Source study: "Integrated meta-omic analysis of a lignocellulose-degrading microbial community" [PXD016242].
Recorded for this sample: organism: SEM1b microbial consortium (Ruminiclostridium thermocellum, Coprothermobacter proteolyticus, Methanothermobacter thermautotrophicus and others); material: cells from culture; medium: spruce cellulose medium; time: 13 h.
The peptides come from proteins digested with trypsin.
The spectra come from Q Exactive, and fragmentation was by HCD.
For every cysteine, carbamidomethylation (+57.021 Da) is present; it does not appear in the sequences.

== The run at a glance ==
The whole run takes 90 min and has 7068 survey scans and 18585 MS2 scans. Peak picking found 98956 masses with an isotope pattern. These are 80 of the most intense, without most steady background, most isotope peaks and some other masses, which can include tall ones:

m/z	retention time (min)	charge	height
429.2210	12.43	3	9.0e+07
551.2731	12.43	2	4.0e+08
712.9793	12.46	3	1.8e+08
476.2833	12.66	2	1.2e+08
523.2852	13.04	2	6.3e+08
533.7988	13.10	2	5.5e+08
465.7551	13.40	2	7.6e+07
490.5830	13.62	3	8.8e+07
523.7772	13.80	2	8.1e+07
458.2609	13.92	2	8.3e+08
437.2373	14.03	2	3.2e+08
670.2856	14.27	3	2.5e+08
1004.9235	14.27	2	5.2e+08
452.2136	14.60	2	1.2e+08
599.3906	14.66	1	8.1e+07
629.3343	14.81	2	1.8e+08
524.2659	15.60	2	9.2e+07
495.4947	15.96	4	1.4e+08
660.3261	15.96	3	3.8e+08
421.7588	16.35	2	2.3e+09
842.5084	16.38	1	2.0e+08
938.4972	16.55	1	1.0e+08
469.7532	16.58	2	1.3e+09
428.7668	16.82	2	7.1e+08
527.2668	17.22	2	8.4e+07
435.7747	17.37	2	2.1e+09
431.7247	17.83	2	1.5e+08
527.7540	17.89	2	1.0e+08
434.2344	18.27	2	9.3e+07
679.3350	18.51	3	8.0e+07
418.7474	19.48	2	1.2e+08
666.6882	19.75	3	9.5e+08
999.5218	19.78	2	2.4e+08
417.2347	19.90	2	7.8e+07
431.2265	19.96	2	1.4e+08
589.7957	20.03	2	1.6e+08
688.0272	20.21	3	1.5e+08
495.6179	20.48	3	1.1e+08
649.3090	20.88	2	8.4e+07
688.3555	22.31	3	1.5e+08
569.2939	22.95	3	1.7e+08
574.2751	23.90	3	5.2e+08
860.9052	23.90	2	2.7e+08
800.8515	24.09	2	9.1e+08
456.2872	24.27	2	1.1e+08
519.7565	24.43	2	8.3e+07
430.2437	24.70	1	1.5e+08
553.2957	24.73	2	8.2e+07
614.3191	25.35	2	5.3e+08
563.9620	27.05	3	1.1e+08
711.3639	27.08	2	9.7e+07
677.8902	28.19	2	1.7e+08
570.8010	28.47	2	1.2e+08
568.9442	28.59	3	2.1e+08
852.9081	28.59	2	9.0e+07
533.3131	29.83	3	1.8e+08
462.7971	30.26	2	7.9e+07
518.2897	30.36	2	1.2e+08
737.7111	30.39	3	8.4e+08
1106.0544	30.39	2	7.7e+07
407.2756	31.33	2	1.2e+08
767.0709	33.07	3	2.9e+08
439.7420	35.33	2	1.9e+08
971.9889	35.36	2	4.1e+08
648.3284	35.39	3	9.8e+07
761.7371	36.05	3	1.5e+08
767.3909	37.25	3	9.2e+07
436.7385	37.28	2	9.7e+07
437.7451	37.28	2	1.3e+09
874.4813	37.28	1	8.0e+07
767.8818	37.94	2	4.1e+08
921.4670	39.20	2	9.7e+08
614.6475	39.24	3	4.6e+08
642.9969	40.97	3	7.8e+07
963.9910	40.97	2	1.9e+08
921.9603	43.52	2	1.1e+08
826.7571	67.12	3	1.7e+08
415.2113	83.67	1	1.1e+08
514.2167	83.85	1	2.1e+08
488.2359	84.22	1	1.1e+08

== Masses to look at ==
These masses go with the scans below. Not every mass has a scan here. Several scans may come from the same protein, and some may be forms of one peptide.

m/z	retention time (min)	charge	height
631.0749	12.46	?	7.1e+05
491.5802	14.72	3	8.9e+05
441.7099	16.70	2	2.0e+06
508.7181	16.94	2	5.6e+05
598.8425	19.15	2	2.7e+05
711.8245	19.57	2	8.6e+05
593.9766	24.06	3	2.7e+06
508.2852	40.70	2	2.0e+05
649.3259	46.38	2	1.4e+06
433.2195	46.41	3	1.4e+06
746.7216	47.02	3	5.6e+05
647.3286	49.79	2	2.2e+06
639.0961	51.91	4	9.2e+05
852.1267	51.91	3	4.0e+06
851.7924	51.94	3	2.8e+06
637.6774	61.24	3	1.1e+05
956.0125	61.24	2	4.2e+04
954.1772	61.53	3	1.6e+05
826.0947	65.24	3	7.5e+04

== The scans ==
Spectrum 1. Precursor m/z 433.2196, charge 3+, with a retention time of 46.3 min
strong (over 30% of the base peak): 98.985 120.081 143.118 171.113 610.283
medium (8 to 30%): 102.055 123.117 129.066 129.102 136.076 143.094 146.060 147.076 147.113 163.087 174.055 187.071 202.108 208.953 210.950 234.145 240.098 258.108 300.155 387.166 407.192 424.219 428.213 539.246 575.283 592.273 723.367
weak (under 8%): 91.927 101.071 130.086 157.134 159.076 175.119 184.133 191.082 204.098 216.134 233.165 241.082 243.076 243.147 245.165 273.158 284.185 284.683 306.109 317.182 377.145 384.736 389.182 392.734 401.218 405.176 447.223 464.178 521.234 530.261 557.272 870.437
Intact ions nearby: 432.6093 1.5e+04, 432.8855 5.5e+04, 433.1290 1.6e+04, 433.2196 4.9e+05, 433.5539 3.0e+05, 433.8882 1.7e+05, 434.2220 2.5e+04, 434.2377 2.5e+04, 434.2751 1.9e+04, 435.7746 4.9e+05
Putative IDs:
1. GLEQFLADW(+3.99)SK	fairly confident, 90%
From: Probable transaldolase (tal, B5Y9V1, Coprothermobacter proteolyticus)
Labelled peaks:
- 101.071: Q immonium
- 102.055: E immonium
- 120.081: F immonium
- 129.102: y_1-H2O
- 130.086: y_1-NH3
- 143.118: a_2
- 147.113: y_1
- 159.076: internal-AD-CO
- 171.113: b_2
- 187.071: internal-AD
- 204.098: y_3-NH3++
- 216.134: y_2-H2O
- 234.145: y_2
- 240.098: internal-EQ-H2O
- 258.108: internal-EQ
- 300.155: b_3
- 306.109: internal-DW(+3.99)
- 377.145: internal-ADW(+3.99)
- 387.166: internal-EQF-H2O
- 405.176: internal-EQF
- 407.192: y_3-NH3
- 424.219: y_3
- 428.213: b_4
- 447.223: internal-FLAD
- 464.178: internal-ADW(+3.99)S
- 521.234: y_4-H2O
- 539.246: y_4
- 557.272: b_5-H2O
- 575.283: b_5
- 592.273: y_5-H2O
- 610.283: y_5
- 723.367: y_6
- 870.437: y_7

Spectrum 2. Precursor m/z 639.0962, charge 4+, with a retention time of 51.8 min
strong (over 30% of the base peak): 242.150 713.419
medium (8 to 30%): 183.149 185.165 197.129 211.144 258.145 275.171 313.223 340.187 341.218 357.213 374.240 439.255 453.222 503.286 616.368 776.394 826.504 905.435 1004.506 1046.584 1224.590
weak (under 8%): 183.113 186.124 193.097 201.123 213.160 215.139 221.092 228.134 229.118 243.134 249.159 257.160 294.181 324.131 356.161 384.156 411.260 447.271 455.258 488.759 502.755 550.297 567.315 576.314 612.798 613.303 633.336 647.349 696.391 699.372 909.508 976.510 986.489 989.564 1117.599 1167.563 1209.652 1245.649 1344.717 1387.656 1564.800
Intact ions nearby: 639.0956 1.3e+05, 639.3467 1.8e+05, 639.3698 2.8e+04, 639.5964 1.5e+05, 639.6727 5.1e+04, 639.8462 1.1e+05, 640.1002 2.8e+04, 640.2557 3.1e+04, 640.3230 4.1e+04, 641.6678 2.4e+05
Putative IDs:
1. GALVPVLHEAQ(+0.98)EVYGYLPLEVQK	fairly confident, 85%
From: NADH-quinone oxidoreductase, E subunit (Cthe_0338, A3DC97, Acetivibrio thermocellus)
Labelled peaks:
- 183.149: internal-LP-CO
- 185.165: internal-LV-CO
- 193.097: internal-YG-CO
- 197.129: internal-VP
- 201.123: internal-EV-CO
- 211.144: internal-LP
- 213.160: internal-LV
- 215.139: internal-LE-CO
- 221.092: internal-YG
- 228.134: internal-VQ
- 229.118: internal-EV
- 242.150: b_3
- 243.134: internal-LE
- 257.160: y_2-H2O
- 258.145: y_2-NH3
- 275.171: y_2
- 313.223: a_4
- 340.187: internal-PLE
- 341.218: b_4
- 357.213: y_6++
- 374.240: y_3
- 384.156: internal-YGY
- 439.255: internal-PLEV
- 447.271: internal-PVLH
- 503.286: y_4
- 550.297: b_11-NH3++
- 567.315: internal-PLEVQ
- 576.314: internal-PVLHE
- 616.368: y_5
- 647.349: internal-PVLHEA
- 696.391: y_6-NH3
- 713.419: y_6
- 826.504: y_7
- 989.564: y_8
- 1046.584: y_9
- 1209.652: y_10
- 1245.649: b_12
- 1344.717: b_13
- 1564.800: b_15

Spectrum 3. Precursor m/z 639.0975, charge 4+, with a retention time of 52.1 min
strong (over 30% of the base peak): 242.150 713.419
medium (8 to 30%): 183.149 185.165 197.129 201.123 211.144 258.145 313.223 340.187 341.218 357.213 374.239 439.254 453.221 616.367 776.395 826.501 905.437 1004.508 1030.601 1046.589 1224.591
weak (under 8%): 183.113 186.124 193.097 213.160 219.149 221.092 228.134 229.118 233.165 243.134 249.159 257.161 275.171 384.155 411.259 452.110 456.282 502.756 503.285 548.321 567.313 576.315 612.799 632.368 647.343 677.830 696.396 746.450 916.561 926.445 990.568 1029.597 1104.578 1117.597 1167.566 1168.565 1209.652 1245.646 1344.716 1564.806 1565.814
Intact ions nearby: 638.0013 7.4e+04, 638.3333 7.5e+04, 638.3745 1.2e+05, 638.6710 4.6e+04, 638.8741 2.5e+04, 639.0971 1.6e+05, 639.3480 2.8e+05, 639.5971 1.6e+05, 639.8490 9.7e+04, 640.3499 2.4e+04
Same precursor as scan 2 and at about the same time. Recurring here: scan 2's y_3, y_4, y_5, y_6, y_6++, y_7, y_9 and y_10.
Putative IDs:
1. GALVPVLHEAQ(+0.98)EVYGYLPLEVQK	leaning, 75%
From: NADH-quinone oxidoreductase, E subunit (Cthe_0338, A3DC97, Acetivibrio thermocellus), if the peptide is right
Labelled peaks:
- 183.149: internal-LP-CO
- 185.165: internal-LV-CO
- 193.097: internal-YG-CO
- 197.129: internal-VP
- 201.123: internal-EV-CO
- 211.144: internal-LP
- 213.160: internal-LV
- 221.092: internal-YG
- 228.134: internal-VQ
- 229.118: internal-EV
- 242.150: b_3
- 243.134: internal-LE
- 257.161: y_2-H2O
- 258.145: y_2-NH3
- 275.171: y_2
- 313.223: a_4
- 340.187: internal-PLE
- 341.218: b_4
- 357.213: y_6++
- 374.239: y_3
- 384.155: internal-YGY
- 439.254: internal-PLEV
- 503.285: y_4
- 567.313: internal-PLEVQ
- 576.315: internal-PVLHE
- 616.367: y_5
- 696.396: y_6-NH3
- 713.419: y_6
- 826.501: y_7
- 1046.589: y_9
- 1209.652: y_10
- 1245.646: b_12
- 1344.716: b_13
- 1564.806: b_15
- 1565.814: b_15 M+1

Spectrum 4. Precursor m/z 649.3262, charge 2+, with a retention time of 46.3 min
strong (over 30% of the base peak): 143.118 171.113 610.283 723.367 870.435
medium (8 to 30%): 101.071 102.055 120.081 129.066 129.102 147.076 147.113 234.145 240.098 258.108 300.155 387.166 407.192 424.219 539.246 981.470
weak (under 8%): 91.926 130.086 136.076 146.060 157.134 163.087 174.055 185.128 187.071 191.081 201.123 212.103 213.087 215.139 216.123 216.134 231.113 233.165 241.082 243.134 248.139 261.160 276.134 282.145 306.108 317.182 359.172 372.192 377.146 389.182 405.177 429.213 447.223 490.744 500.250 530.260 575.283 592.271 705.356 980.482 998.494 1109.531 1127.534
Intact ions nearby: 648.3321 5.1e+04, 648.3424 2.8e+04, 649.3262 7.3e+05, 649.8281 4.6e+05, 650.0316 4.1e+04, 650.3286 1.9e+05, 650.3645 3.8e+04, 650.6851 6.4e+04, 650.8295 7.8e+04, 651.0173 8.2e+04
The same neutral mass as scan 1, in a different charge state and at about the same time. The peaks in common include that scan's b_5, y_1, y_2, y_3, y_4, y_5, y_6 and y_7.
Putative IDs:
1. GLEQFLADW(+3.99)SK	fairly confident, 90%
From: Probable transaldolase (tal, B5Y9V1, Coprothermobacter proteolyticus)
Labelled peaks:
- 101.071: Q immonium
- 102.055: E immonium
- 120.081: F immonium
- 129.102: y_1-H2O
- 130.086: y_1-NH3
- 143.118: a_2
- 147.113: y_1
- 157.134: internal-LA-CO
- 171.113: b_2
- 185.128: internal-LA
- 187.071: internal-AD
- 215.139: internal-LE-CO
- 216.134: y_2-H2O
- 233.165: internal-FL-CO
- 234.145: y_2
- 240.098: internal-EQ-H2O
- 243.134: internal-LE
- 248.139: internal-QF-CO
- 258.108: internal-EQ
- 261.160: internal-FL
- 276.134: internal-QF
- 282.145: b_3-H2O
- 300.155: b_3
- 306.108: internal-DW(+3.99)
- 377.146: internal-ADW(+3.99)
- 387.166: internal-EQF-H2O
- 405.177: internal-EQF
- 407.192: y_3-NH3
- 424.219: y_3
- 447.223: internal-FLAD
- 490.744: y_8-H2O++
- 539.246: y_4
- 575.283: b_5
- 592.271: y_5-H2O
- 610.283: y_5
- 705.356: y_6-H2O
- 723.367: y_6
- 870.435: y_7
- 980.482: y_8-H2O
- 981.470: y_8-NH3
- 998.494: y_8
- 1109.531: y_9-H2O
- 1127.534: y_9

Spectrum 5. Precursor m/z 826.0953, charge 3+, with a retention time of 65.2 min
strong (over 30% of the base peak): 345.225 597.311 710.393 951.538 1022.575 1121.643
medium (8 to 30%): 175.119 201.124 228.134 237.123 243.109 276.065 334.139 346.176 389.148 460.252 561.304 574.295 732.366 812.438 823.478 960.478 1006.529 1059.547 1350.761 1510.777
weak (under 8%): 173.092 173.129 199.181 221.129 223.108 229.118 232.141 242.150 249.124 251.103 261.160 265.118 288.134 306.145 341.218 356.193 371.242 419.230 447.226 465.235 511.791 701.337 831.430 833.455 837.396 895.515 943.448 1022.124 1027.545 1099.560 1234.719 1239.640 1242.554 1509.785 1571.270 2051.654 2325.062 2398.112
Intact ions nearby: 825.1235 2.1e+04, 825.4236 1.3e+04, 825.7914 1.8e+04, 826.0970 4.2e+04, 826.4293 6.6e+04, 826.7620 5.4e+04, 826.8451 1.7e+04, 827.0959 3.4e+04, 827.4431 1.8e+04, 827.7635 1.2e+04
Putative IDs:
1. LSYTFNQLCDLVAGALIHDLGR	confident, 99%
From: Metal dependent phosphohydrolase (Cthe_1293, A3DEZ6, Acetivibrio thermocellus)
Labelled peaks:
- 173.129: a_2
- 175.119: y_1
- 201.124: b_2
- 221.129: internal-TF-CO
- 223.108: internal-SY-CO
- 228.134: internal-VAG
- 229.118: internal-DL
- 232.141: y_2
- 237.123: internal-YT-CO
- 242.150: internal-QL
- 243.109: internal-NQ
- 249.124: internal-TF
- 251.103: internal-SY
- 265.118: internal-YT
- 276.065: internal-CD
- 341.218: internal-LVAG
- 345.225: y_3
- 346.176: b_3-H2O
- 356.193: internal-NQL
- 389.148: internal-LCD
- 447.226: b_4-H2O
- 460.252: y_4
- 465.235: b_4
- 511.791: y_10++
- 597.311: y_5
- 710.393: y_6
- 823.478: y_7
- 951.538: y_9
- 1006.529: y_18++
- 1022.575: y_10
- 1121.643: y_11
- 1234.719: y_12
- 1242.554: b_10
- 1509.785: y_14

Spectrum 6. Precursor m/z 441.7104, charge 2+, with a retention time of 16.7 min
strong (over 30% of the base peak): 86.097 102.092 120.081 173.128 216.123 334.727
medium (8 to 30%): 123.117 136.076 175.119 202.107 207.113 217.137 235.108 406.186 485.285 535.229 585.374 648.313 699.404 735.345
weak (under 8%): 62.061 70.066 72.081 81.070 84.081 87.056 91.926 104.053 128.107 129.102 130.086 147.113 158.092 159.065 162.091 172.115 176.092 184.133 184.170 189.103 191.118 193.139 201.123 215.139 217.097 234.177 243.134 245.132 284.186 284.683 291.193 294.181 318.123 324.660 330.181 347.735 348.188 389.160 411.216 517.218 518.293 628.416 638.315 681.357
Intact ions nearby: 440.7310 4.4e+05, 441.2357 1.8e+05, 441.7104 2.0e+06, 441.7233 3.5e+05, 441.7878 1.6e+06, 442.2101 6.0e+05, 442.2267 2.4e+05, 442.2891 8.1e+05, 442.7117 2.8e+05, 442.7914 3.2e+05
Putative IDs:
1. FSLEACR	confident, 99%
From: NADH-quinone oxidoreductase, E subunit (Cthe_0338, A3DC97, Acetivibrio thermocellus)
Labelled peaks:
- 86.097: L/I immonium
- 120.081: F immonium
- 158.092: y_1-NH3
- 173.128: internal-SL-CO
- 175.119: y_1
- 201.123: internal-SL
- 207.113: a_2
- 215.139: internal-LE-CO
- 217.097: b_2-H2O
- 235.108: b_2
- 243.134: internal-LE
- 318.123: y_2-NH3
- 324.660: y_5++
- 330.181: b_3-H2O
- 348.188: b_3
- 389.160: y_3-NH3
- 406.186: y_3
- 517.218: y_4-H2O
- 535.229: y_4
- 648.313: y_5
- 735.345: y_6

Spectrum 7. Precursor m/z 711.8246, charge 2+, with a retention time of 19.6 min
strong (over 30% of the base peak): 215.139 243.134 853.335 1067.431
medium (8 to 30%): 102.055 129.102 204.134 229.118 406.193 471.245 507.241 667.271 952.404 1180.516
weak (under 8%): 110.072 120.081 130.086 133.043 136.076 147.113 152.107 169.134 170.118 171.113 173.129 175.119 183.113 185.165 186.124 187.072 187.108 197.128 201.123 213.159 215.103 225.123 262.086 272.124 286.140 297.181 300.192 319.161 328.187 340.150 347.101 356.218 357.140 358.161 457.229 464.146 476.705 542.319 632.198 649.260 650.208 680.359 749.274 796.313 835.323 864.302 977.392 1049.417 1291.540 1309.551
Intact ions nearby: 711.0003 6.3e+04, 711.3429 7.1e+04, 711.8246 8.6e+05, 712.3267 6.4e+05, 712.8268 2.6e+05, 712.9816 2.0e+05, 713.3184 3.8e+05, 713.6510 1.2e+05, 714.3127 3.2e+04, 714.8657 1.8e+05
Putative IDs:
1. LEIDVGECTSDGK	confident, 99%
From: NADH-quinone oxidoreductase, E subunit (Cthe_0338, A3DC97, Acetivibrio thermocellus)
Labelled peaks:
- 102.055: E immonium
- 129.102: y_1-H2O
- 130.086: y_1-NH3
- 133.043: C(cam) immonium
- 147.113: y_1
- 186.124: y_2-H2O
- 187.072: internal-GE
- 187.108: y_2-NH3
- 201.123: internal-ID-CO
- 204.134: y_2
- 215.103: internal-DV
- 215.139: a_2
- 225.123: b_2-H2O
- 229.118: internal-ID
- 243.134: b_2
- 262.086: internal-CT
- 272.124: internal-DVG
- 286.140: internal-VGE
- 319.161: y_3
- 328.187: internal-IDV
- 340.150: internal-EID-H2O
- 347.101: internal-GEC
- 356.218: b_3
- 358.161: internal-EID
- 406.193: y_4
- 457.229: internal-EIDV
- 464.146: internal-CTSD
- 471.245: b_4
- 476.705: y_9++
- 507.241: y_5
- 649.260: y_6-H2O
- 667.271: y_6
- 796.313: y_7
- 835.323: y_8-H2O
- 853.335: y_8
- 952.404: y_9
- 1049.417: y_10-H2O
- 1067.431: y_10
- 1180.516: y_11
- 1291.540: y_12-H2O
- 1309.551: y_12

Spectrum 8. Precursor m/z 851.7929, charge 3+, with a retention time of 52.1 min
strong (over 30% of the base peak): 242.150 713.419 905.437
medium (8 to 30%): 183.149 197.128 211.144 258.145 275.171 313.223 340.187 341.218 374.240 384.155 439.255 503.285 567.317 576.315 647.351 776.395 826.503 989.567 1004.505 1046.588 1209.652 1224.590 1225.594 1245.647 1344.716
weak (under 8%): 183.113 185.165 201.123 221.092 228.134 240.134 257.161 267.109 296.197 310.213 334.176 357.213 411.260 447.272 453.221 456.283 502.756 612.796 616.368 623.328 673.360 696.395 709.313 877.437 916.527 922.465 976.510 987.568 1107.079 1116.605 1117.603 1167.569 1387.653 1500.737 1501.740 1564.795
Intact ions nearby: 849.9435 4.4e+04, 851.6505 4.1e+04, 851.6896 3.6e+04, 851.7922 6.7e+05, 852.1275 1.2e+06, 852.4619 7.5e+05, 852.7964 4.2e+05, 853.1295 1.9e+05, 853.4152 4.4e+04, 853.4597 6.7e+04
Same neutral mass as scan 2, in a different charge state and at about the same time. Recurring here: scan 2's y_4, y_5, y_6, y_6++, y_7, y_8, y_9 and y_10.
Putative IDs:
1. GALVPVLHEAQ(+0.98)EVYGYLPLEVQK	confident, 98%
From: NADH-quinone oxidoreductase, E subunit (Cthe_0338, A3DC97, Acetivibrio thermocellus)
Labelled peaks:
- 183.149: internal-LP-CO
- 197.128: internal-VP
- 211.144: internal-LP
- 221.092: internal-YG
- 228.134: internal-VQ
- 242.150: b_3
- 257.161: y_2-H2O
- 258.145: y_2-NH3
- 267.109: internal-HE
- 275.171: y_2
- 296.197: internal-VPV
- 310.213: internal-LVP
- 313.223: a_4
- 334.176: internal-GYL
- 340.187: internal-PLE
- 341.218: b_4
- 357.213: y_6++
- 374.240: y_3
- 384.155: internal-YGY
- 439.255: internal-PLEV
- 447.272: internal-PVLH
- 503.285: y_4
- 567.317: internal-PLEVQ
- 576.315: internal-PVLHE
- 616.368: y_5
- 623.328: b_12++
- 647.351: internal-PVLHEA
- 696.395: y_6-NH3
- 713.419: y_6
- 826.503: y_7
- 916.527: b_9
- 987.568: b_10
- 989.567: y_8
- 1046.588: y_9
- 1107.079: y_19++
- 1116.605: b_11
- 1117.603: b_11 M+1
- 1209.652: y_10
- 1245.647: b_12
- 1344.716: b_13
- 1564.795: b_15

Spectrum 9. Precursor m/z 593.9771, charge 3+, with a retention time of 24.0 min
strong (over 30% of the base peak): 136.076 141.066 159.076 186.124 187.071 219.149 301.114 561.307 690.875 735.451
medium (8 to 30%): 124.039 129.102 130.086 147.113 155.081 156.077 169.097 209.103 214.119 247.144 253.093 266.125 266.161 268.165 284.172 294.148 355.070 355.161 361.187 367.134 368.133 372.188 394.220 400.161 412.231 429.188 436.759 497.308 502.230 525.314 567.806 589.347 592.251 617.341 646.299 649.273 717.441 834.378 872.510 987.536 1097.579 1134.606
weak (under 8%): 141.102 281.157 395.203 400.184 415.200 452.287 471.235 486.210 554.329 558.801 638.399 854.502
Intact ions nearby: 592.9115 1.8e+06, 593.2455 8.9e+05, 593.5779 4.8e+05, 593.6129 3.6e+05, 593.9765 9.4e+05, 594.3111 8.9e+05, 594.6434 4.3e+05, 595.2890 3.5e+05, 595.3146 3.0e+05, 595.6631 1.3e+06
Putative IDs: no confident match

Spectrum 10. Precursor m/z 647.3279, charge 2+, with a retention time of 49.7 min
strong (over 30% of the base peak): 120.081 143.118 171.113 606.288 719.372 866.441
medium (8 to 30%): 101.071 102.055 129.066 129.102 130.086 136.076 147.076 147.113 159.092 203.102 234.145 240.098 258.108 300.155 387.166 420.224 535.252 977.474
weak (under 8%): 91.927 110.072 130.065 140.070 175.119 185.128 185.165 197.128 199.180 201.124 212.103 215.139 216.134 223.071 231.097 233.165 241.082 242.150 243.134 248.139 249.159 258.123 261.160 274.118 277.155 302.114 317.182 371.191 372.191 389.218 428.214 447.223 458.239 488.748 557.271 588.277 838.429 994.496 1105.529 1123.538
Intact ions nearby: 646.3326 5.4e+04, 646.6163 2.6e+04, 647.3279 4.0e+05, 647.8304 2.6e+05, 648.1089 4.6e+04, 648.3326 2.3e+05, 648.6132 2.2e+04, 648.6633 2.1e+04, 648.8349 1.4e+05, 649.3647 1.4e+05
Relative to scan 1, the neutral mass is about 4.00 Da lighter. Shared peaks include that scan's b_2, b_3, b_4, y_1 and y_2. Moved by the same mass: scan 1's y_3 to 420.224, y_4 to 535.252, y_5 to 606.288, y_6 to 719.372, y_7 to 866.441.
Putative IDs:
1. GLEQFLADWSK	confident, 99%
From: Probable transaldolase (tal, B5Y9V1, Coprothermobacter proteolyticus)
Labelled peaks:
- 101.071: Q immonium
- 102.055: E immonium
- 120.081: F immonium
- 129.102: y_1-H2O
- 130.086: y_1-NH3
- 143.118: a_2
- 147.113: y_1
- 159.092: W immonium
- 171.113: b_2
- 185.128: internal-LA
- 215.139: internal-LE-CO
- 216.134: y_2-H2O
- 233.165: internal-FL-CO
- 234.145: y_2
- 240.098: internal-EQ-H2O
- 243.134: internal-LE
- 258.108: internal-EQ
- 261.160: internal-FL
- 274.118: internal-WS
- 300.155: b_3
- 302.114: internal-DW
- 371.191: internal-LEQ
- 389.218: internal-QFL
- 420.224: y_3
- 428.214: b_4
- 447.223: internal-FLAD
- 488.748: y_8-H2O++
- 535.252: y_4
- 557.271: b_5-H2O
- 588.277: y_5-H2O
- 606.288: y_5
- 719.372: y_6
- 866.441: y_7
- 977.474: y_8-NH3
- 994.496: y_8
- 1105.529: y_9-H2O
- 1123.538: y_9

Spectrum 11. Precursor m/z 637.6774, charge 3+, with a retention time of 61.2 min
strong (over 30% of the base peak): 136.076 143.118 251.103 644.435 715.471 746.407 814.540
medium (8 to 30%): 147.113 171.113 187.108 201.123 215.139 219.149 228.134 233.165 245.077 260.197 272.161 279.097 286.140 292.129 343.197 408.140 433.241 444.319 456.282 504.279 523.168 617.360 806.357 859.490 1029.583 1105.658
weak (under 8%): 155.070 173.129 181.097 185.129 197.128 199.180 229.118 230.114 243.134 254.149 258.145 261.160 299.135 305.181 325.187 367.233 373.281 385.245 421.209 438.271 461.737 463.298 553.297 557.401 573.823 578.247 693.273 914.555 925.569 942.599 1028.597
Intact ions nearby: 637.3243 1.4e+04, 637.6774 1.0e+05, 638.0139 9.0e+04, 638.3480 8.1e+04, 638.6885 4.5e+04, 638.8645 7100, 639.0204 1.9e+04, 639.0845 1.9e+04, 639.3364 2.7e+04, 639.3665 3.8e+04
Putative IDs:
1. GIDYEDIYQVASIALIK	confident, 99%
From: RNA polymerase, sigma 28 subunit, FliA/WhiG subfamily (Cthe_2900, A3DJG9, Acetivibrio thermocellus)
Labelled peaks:
- 136.076: Y immonium
- 143.118: a_2
- 147.113: y_1
- 171.113: b_2
- 173.129: internal-SI-CO
- 185.129: internal-IA
- 201.123: internal-SI
- 228.134: internal-QV
- 229.118: internal-ID
- 245.077: internal-ED
- 251.103: internal-DY-CO
- 254.149: internal-ASI-H2O
- 258.145: a_3
- 260.197: y_2
- 272.161: internal-ASI
- 279.097: internal-DY
- 286.140: b_3
- 292.129: internal-YQ
- 343.197: internal-ASIA
- 373.281: y_3
- 385.245: internal-SIAL
- 408.140: internal-DYE
- 444.319: y_4
- 504.279: internal-IYQV
- 523.168: internal-DYED
- 557.401: y_5
- 578.247: b_5
- 644.435: y_6
- 693.273: b_6
- 715.471: y_7
- 806.357: b_7
- 814.540: y_8
- 925.569: y_9-NH3
- 942.599: y_9
- 1105.658: y_10

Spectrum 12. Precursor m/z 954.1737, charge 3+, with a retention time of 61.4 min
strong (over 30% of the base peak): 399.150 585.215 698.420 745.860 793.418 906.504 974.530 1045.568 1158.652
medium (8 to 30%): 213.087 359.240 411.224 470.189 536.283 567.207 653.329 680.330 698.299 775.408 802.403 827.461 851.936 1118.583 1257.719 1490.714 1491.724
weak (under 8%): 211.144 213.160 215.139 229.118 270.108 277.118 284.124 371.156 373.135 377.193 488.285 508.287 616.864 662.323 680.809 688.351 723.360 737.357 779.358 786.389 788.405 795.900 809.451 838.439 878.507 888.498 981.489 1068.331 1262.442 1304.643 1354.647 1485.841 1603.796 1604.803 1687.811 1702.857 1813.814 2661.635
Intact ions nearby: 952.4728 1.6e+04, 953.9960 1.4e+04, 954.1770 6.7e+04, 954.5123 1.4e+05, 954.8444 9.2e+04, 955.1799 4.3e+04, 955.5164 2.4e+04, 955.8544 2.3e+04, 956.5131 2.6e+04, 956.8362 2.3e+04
Putative IDs:
1. IGEVHGSIIPDGEADLVLAFEPLEAIR	confident, 99%
From: Indolepyruvate oxidoreductase subunit IorB (iorB, O27881, Methanothermobacter thermautotrophicus)
Labelled peaks:
- 211.144: internal-IP
- 213.087: internal-PD
- 213.160: internal-LV
- 229.118: internal-EV
- 270.108: internal-PDG
- 277.118: internal-FE
- 359.240: y_3
- 373.135: internal-DGEA
- 399.150: internal-PDGE
- 411.224: internal-PLEA
- 470.189: internal-PDGEA
- 488.285: y_4
- 508.287: a_5
- 536.283: b_5
- 585.215: internal-PDGEAD
- 662.323: b_7-H2O
- 680.330: b_7
- 688.351: b_14++
- 698.420: y_6
- 745.860: b_15++
- 775.408: b_8-H2O
- 793.418: b_8
- 802.403: b_16++
- 809.451: y_7-H2O
- 827.461: y_7
- 851.936: b_17++
- 878.507: a_9
- 888.498: b_9-H2O
- 906.504: b_9
- 974.530: y_8
- 1045.568: y_9
- 1118.583: b_11
- 1158.652: y_10
- 1257.719: y_11
- 1304.643: b_13
- 1485.841: y_13
- 1490.714: b_15
- 1491.724: b_15 M+1
- 1603.796: b_16
- 1604.803: b_16 M+1
- 1702.857: b_17

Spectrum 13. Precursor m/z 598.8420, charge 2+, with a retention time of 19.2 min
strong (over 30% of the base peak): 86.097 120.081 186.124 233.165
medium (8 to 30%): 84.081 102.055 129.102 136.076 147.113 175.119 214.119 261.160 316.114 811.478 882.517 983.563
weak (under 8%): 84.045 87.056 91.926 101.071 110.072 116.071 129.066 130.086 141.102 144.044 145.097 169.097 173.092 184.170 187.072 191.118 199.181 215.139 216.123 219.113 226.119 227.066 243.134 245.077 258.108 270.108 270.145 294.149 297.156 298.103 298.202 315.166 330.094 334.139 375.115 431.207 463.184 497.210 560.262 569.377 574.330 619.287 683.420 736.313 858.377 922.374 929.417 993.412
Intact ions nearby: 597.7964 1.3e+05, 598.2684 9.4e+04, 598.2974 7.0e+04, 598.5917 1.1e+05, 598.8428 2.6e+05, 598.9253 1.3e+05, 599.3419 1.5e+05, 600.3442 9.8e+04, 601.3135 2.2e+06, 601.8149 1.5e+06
Putative IDs:
1. NVTAGANPIALR	fairly confident, 85%
From: Chaperonin GroEL (groEL, B5Y894, Coprothermobacter proteolyticus)
Labelled peaks:
- 86.097: L/I immonium
- 87.056: a_1
- 175.119: y_1
- 186.124: a_2
- 214.119: b_2
- 297.156: b_3-H2O
- 315.166: b_3
- 569.377: y_5
- 683.420: y_6
- 811.478: y_8
- 882.517: y_9
- 983.563: y_10

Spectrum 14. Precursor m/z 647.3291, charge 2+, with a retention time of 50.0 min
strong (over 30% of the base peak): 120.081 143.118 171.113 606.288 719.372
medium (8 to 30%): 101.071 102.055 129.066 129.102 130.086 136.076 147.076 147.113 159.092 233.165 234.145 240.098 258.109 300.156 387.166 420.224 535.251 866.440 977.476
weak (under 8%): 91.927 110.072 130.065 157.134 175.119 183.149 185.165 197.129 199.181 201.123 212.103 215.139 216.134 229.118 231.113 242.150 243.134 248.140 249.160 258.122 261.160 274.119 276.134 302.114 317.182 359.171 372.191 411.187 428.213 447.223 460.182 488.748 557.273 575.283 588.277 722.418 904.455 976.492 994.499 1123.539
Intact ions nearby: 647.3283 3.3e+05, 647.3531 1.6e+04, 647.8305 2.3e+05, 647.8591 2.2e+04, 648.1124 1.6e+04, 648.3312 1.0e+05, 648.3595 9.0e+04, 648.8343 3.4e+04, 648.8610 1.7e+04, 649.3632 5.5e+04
Same precursor as scan 10 and at about the same time. The peaks in common include scan 10's y_2, y_3, y_4, y_5, y_6, y_7, y_8 and y_9.
Putative IDs:
1. GLEQFLADWSK	confident, 99%
From: Probable transaldolase (tal, B5Y9V1, Coprothermobacter proteolyticus)
Labelled peaks:
- 101.071: Q immonium
- 102.055: E immonium
- 120.081: F immonium
- 129.102: y_1-H2O
- 130.086: y_1-NH3
- 143.118: a_2
- 147.113: y_1
- 159.092: W immonium
- 171.113: b_2
- 215.139: internal-LE-CO
- 216.134: y_2-H2O
- 233.165: internal-FL-CO
- 234.145: y_2
- 240.098: internal-EQ-H2O
- 243.134: internal-LE
- 248.140: internal-QF-CO
- 258.109: internal-EQ
- 261.160: internal-FL
- 274.119: internal-WS
- 276.134: internal-QF
- 300.156: b_3
- 302.114: internal-DW
- 411.187: b_4-NH3
- 420.224: y_3
- 428.213: b_4
- 447.223: internal-FLAD
- 460.182: internal-ADWS
- 488.748: y_8-H2O++
- 535.251: y_4
- 557.273: b_5-H2O
- 575.283: b_5
- 588.277: y_5-H2O
- 606.288: y_5
- 719.372: y_6
- 866.440: y_7
- 976.492: y_8-H2O
- 977.476: y_8-NH3
- 994.499: y_8
- 1123.539: y_9

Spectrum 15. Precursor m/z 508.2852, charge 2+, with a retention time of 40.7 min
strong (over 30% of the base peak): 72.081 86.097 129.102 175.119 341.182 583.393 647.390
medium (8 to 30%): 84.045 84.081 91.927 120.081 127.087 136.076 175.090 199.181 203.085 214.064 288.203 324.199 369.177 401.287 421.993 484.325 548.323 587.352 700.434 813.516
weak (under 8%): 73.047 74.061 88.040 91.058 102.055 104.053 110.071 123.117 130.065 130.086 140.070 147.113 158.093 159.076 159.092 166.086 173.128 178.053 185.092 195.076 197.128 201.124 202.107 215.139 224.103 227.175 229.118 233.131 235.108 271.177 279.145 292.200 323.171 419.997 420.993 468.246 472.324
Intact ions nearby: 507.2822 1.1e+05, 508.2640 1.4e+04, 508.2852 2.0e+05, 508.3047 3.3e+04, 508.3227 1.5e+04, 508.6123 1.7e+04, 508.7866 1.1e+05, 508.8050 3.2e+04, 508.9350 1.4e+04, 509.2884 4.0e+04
Putative IDs:
1. (-17.03)-QTGVVM(+15.99)LLR	confident, 99%
From: Ig domain protein (Cthe_2348, A3DHX1, Acetivibrio thermocellus)
Labelled peaks:
- 72.081: V immonium
- 74.061: T immonium
- 84.045: a_1
- 86.097: L/I immonium
- 104.053: M immonium
- 158.093: y_1-NH3
- 159.076: internal-TG
- 175.119: y_1
- 185.092: a_2
- 195.076: b_2-H2O
- 199.181: internal-LL-CO
- 227.175: internal-LL
- 271.177: y_2-NH3
- 288.203: y_2
- 292.200: y_5-CH4SO++
- 324.199: y_5++
- 341.182: a_4
- 369.177: b_4
- 401.287: y_3
- 468.246: b_5
- 484.325: y_4-CH4SO
- 548.323: y_4
- 583.393: y_5-CH4SO
- 647.390: y_5

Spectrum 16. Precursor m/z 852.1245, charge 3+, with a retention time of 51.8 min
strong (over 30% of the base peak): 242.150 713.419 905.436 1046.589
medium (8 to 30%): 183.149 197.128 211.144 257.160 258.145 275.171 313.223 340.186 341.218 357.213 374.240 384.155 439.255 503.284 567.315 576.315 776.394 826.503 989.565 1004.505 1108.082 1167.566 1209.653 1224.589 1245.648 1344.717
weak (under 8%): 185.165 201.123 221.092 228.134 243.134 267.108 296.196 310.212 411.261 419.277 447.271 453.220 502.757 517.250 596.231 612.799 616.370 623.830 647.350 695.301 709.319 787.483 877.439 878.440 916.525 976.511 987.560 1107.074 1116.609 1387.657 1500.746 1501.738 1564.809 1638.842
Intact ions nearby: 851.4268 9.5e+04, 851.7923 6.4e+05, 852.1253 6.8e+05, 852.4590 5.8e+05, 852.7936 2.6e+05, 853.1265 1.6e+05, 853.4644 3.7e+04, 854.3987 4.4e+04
Putative IDs:
1. GALVPVLHEAQ(+0.98)EVYGYLPLEVQK at M+1	fairly confident, 90%
From: NADH-quinone oxidoreductase, E subunit (Cthe_0338, A3DC97, Acetivibrio thermocellus)
Labelled peaks:
- 183.149: internal-LP-CO
- 197.128: internal-VP
- 211.144: internal-LP
- 221.092: internal-YG
- 228.134: internal-VQ
- 242.150: b_3
- 243.134: internal-LE
- 257.160: y_2-H2O
- 258.145: y_2-NH3
- 267.108: internal-HE
- 275.171: y_2
- 296.196: internal-VPV
- 310.212: internal-LVP
- 313.223: a_4
- 340.186: internal-PLE
- 341.218: b_4
- 357.213: y_6++
- 374.240: y_3
- 384.155: internal-YGY
- 439.255: internal-PLEV
- 447.271: internal-PVLH
- 503.284: y_4
- 567.315: internal-PLEVQ
- 576.315: internal-PVLHE
- 616.370: y_5
- 647.350: internal-PVLHEA
- 713.419: y_6
- 787.483: b_8
- 826.503: y_7
- 916.525: b_9
- 987.560: b_10
- 989.565: y_8
- 1046.589: y_9
- 1107.074: y_19++
- 1116.609: b_11
- 1209.653: y_10
- 1245.648: b_12
- 1344.717: b_13
- 1564.809: b_15

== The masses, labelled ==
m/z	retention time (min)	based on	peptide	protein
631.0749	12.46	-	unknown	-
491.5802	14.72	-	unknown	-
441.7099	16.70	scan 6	FSLEACR	NADH-quinone oxidoreductase, E subunit (A3DC97)
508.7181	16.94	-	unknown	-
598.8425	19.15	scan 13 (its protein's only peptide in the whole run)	NVTAGANPIALR	groEL (rests on one peptide)
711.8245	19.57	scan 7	LEIDVGECTSDGK	NADH-quinone oxidoreductase, E subunit (A3DC97)
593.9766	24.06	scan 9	unknown	-
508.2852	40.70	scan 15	(-17.03)-QTGVVM(+15.99)LLR	Ig domain protein (A3DHX1)
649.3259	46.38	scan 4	GLEQFLADW(+3.99)SK	tal
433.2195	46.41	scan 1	GLEQFLADW(+3.99)SK	tal
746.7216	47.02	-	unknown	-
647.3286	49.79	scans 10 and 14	GLEQFLADWSK	tal
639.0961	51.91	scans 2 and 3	GALVPVLHEAQ(+0.98)EVYGYLPLEVQK	NADH-quinone oxidoreductase, E subunit (A3DC97)
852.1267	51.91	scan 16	GALVPVLHEAQ(+0.98)EVYGYLPLEVQK at M+1	NADH-quinone oxidoreductase, E subunit (A3DC97)
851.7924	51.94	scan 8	GALVPVLHEAQ(+0.98)EVYGYLPLEVQK	NADH-quinone oxidoreductase, E subunit (A3DC97)
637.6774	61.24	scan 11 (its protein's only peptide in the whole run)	GIDYEDIYQVASIALIK	RNA polymerase, sigma 28 subunit, FliA/WhiG subfamily (A3DJG9) (rests on one peptide)
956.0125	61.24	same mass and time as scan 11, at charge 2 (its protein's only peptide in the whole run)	GIDYEDIYQVASIALIK	RNA polymerase, sigma 28 subunit, FliA/WhiG subfamily (A3DJG9) (rests on one peptide)
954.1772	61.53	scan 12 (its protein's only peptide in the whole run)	IGEVHGSIIPDGEADLVLAFEPLEAIR	iorB (rests on one peptide)
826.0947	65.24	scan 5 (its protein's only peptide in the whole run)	LSYTFNQLCDLVAGALIHDLGR	Metal dependent phosphohydrolase (A3DEZ6) (rests on one peptide)

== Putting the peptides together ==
- Scans 2, 6, 7, 8 and 16: 3 peptides of NADH-quinone oxidoreductase, E subunit (Cthe_0338, A3DC97, Acetivibrio thermocellus). These scans cover residues 31-53 and 110-129 of its 165 residues. Scan 3 may belong here too.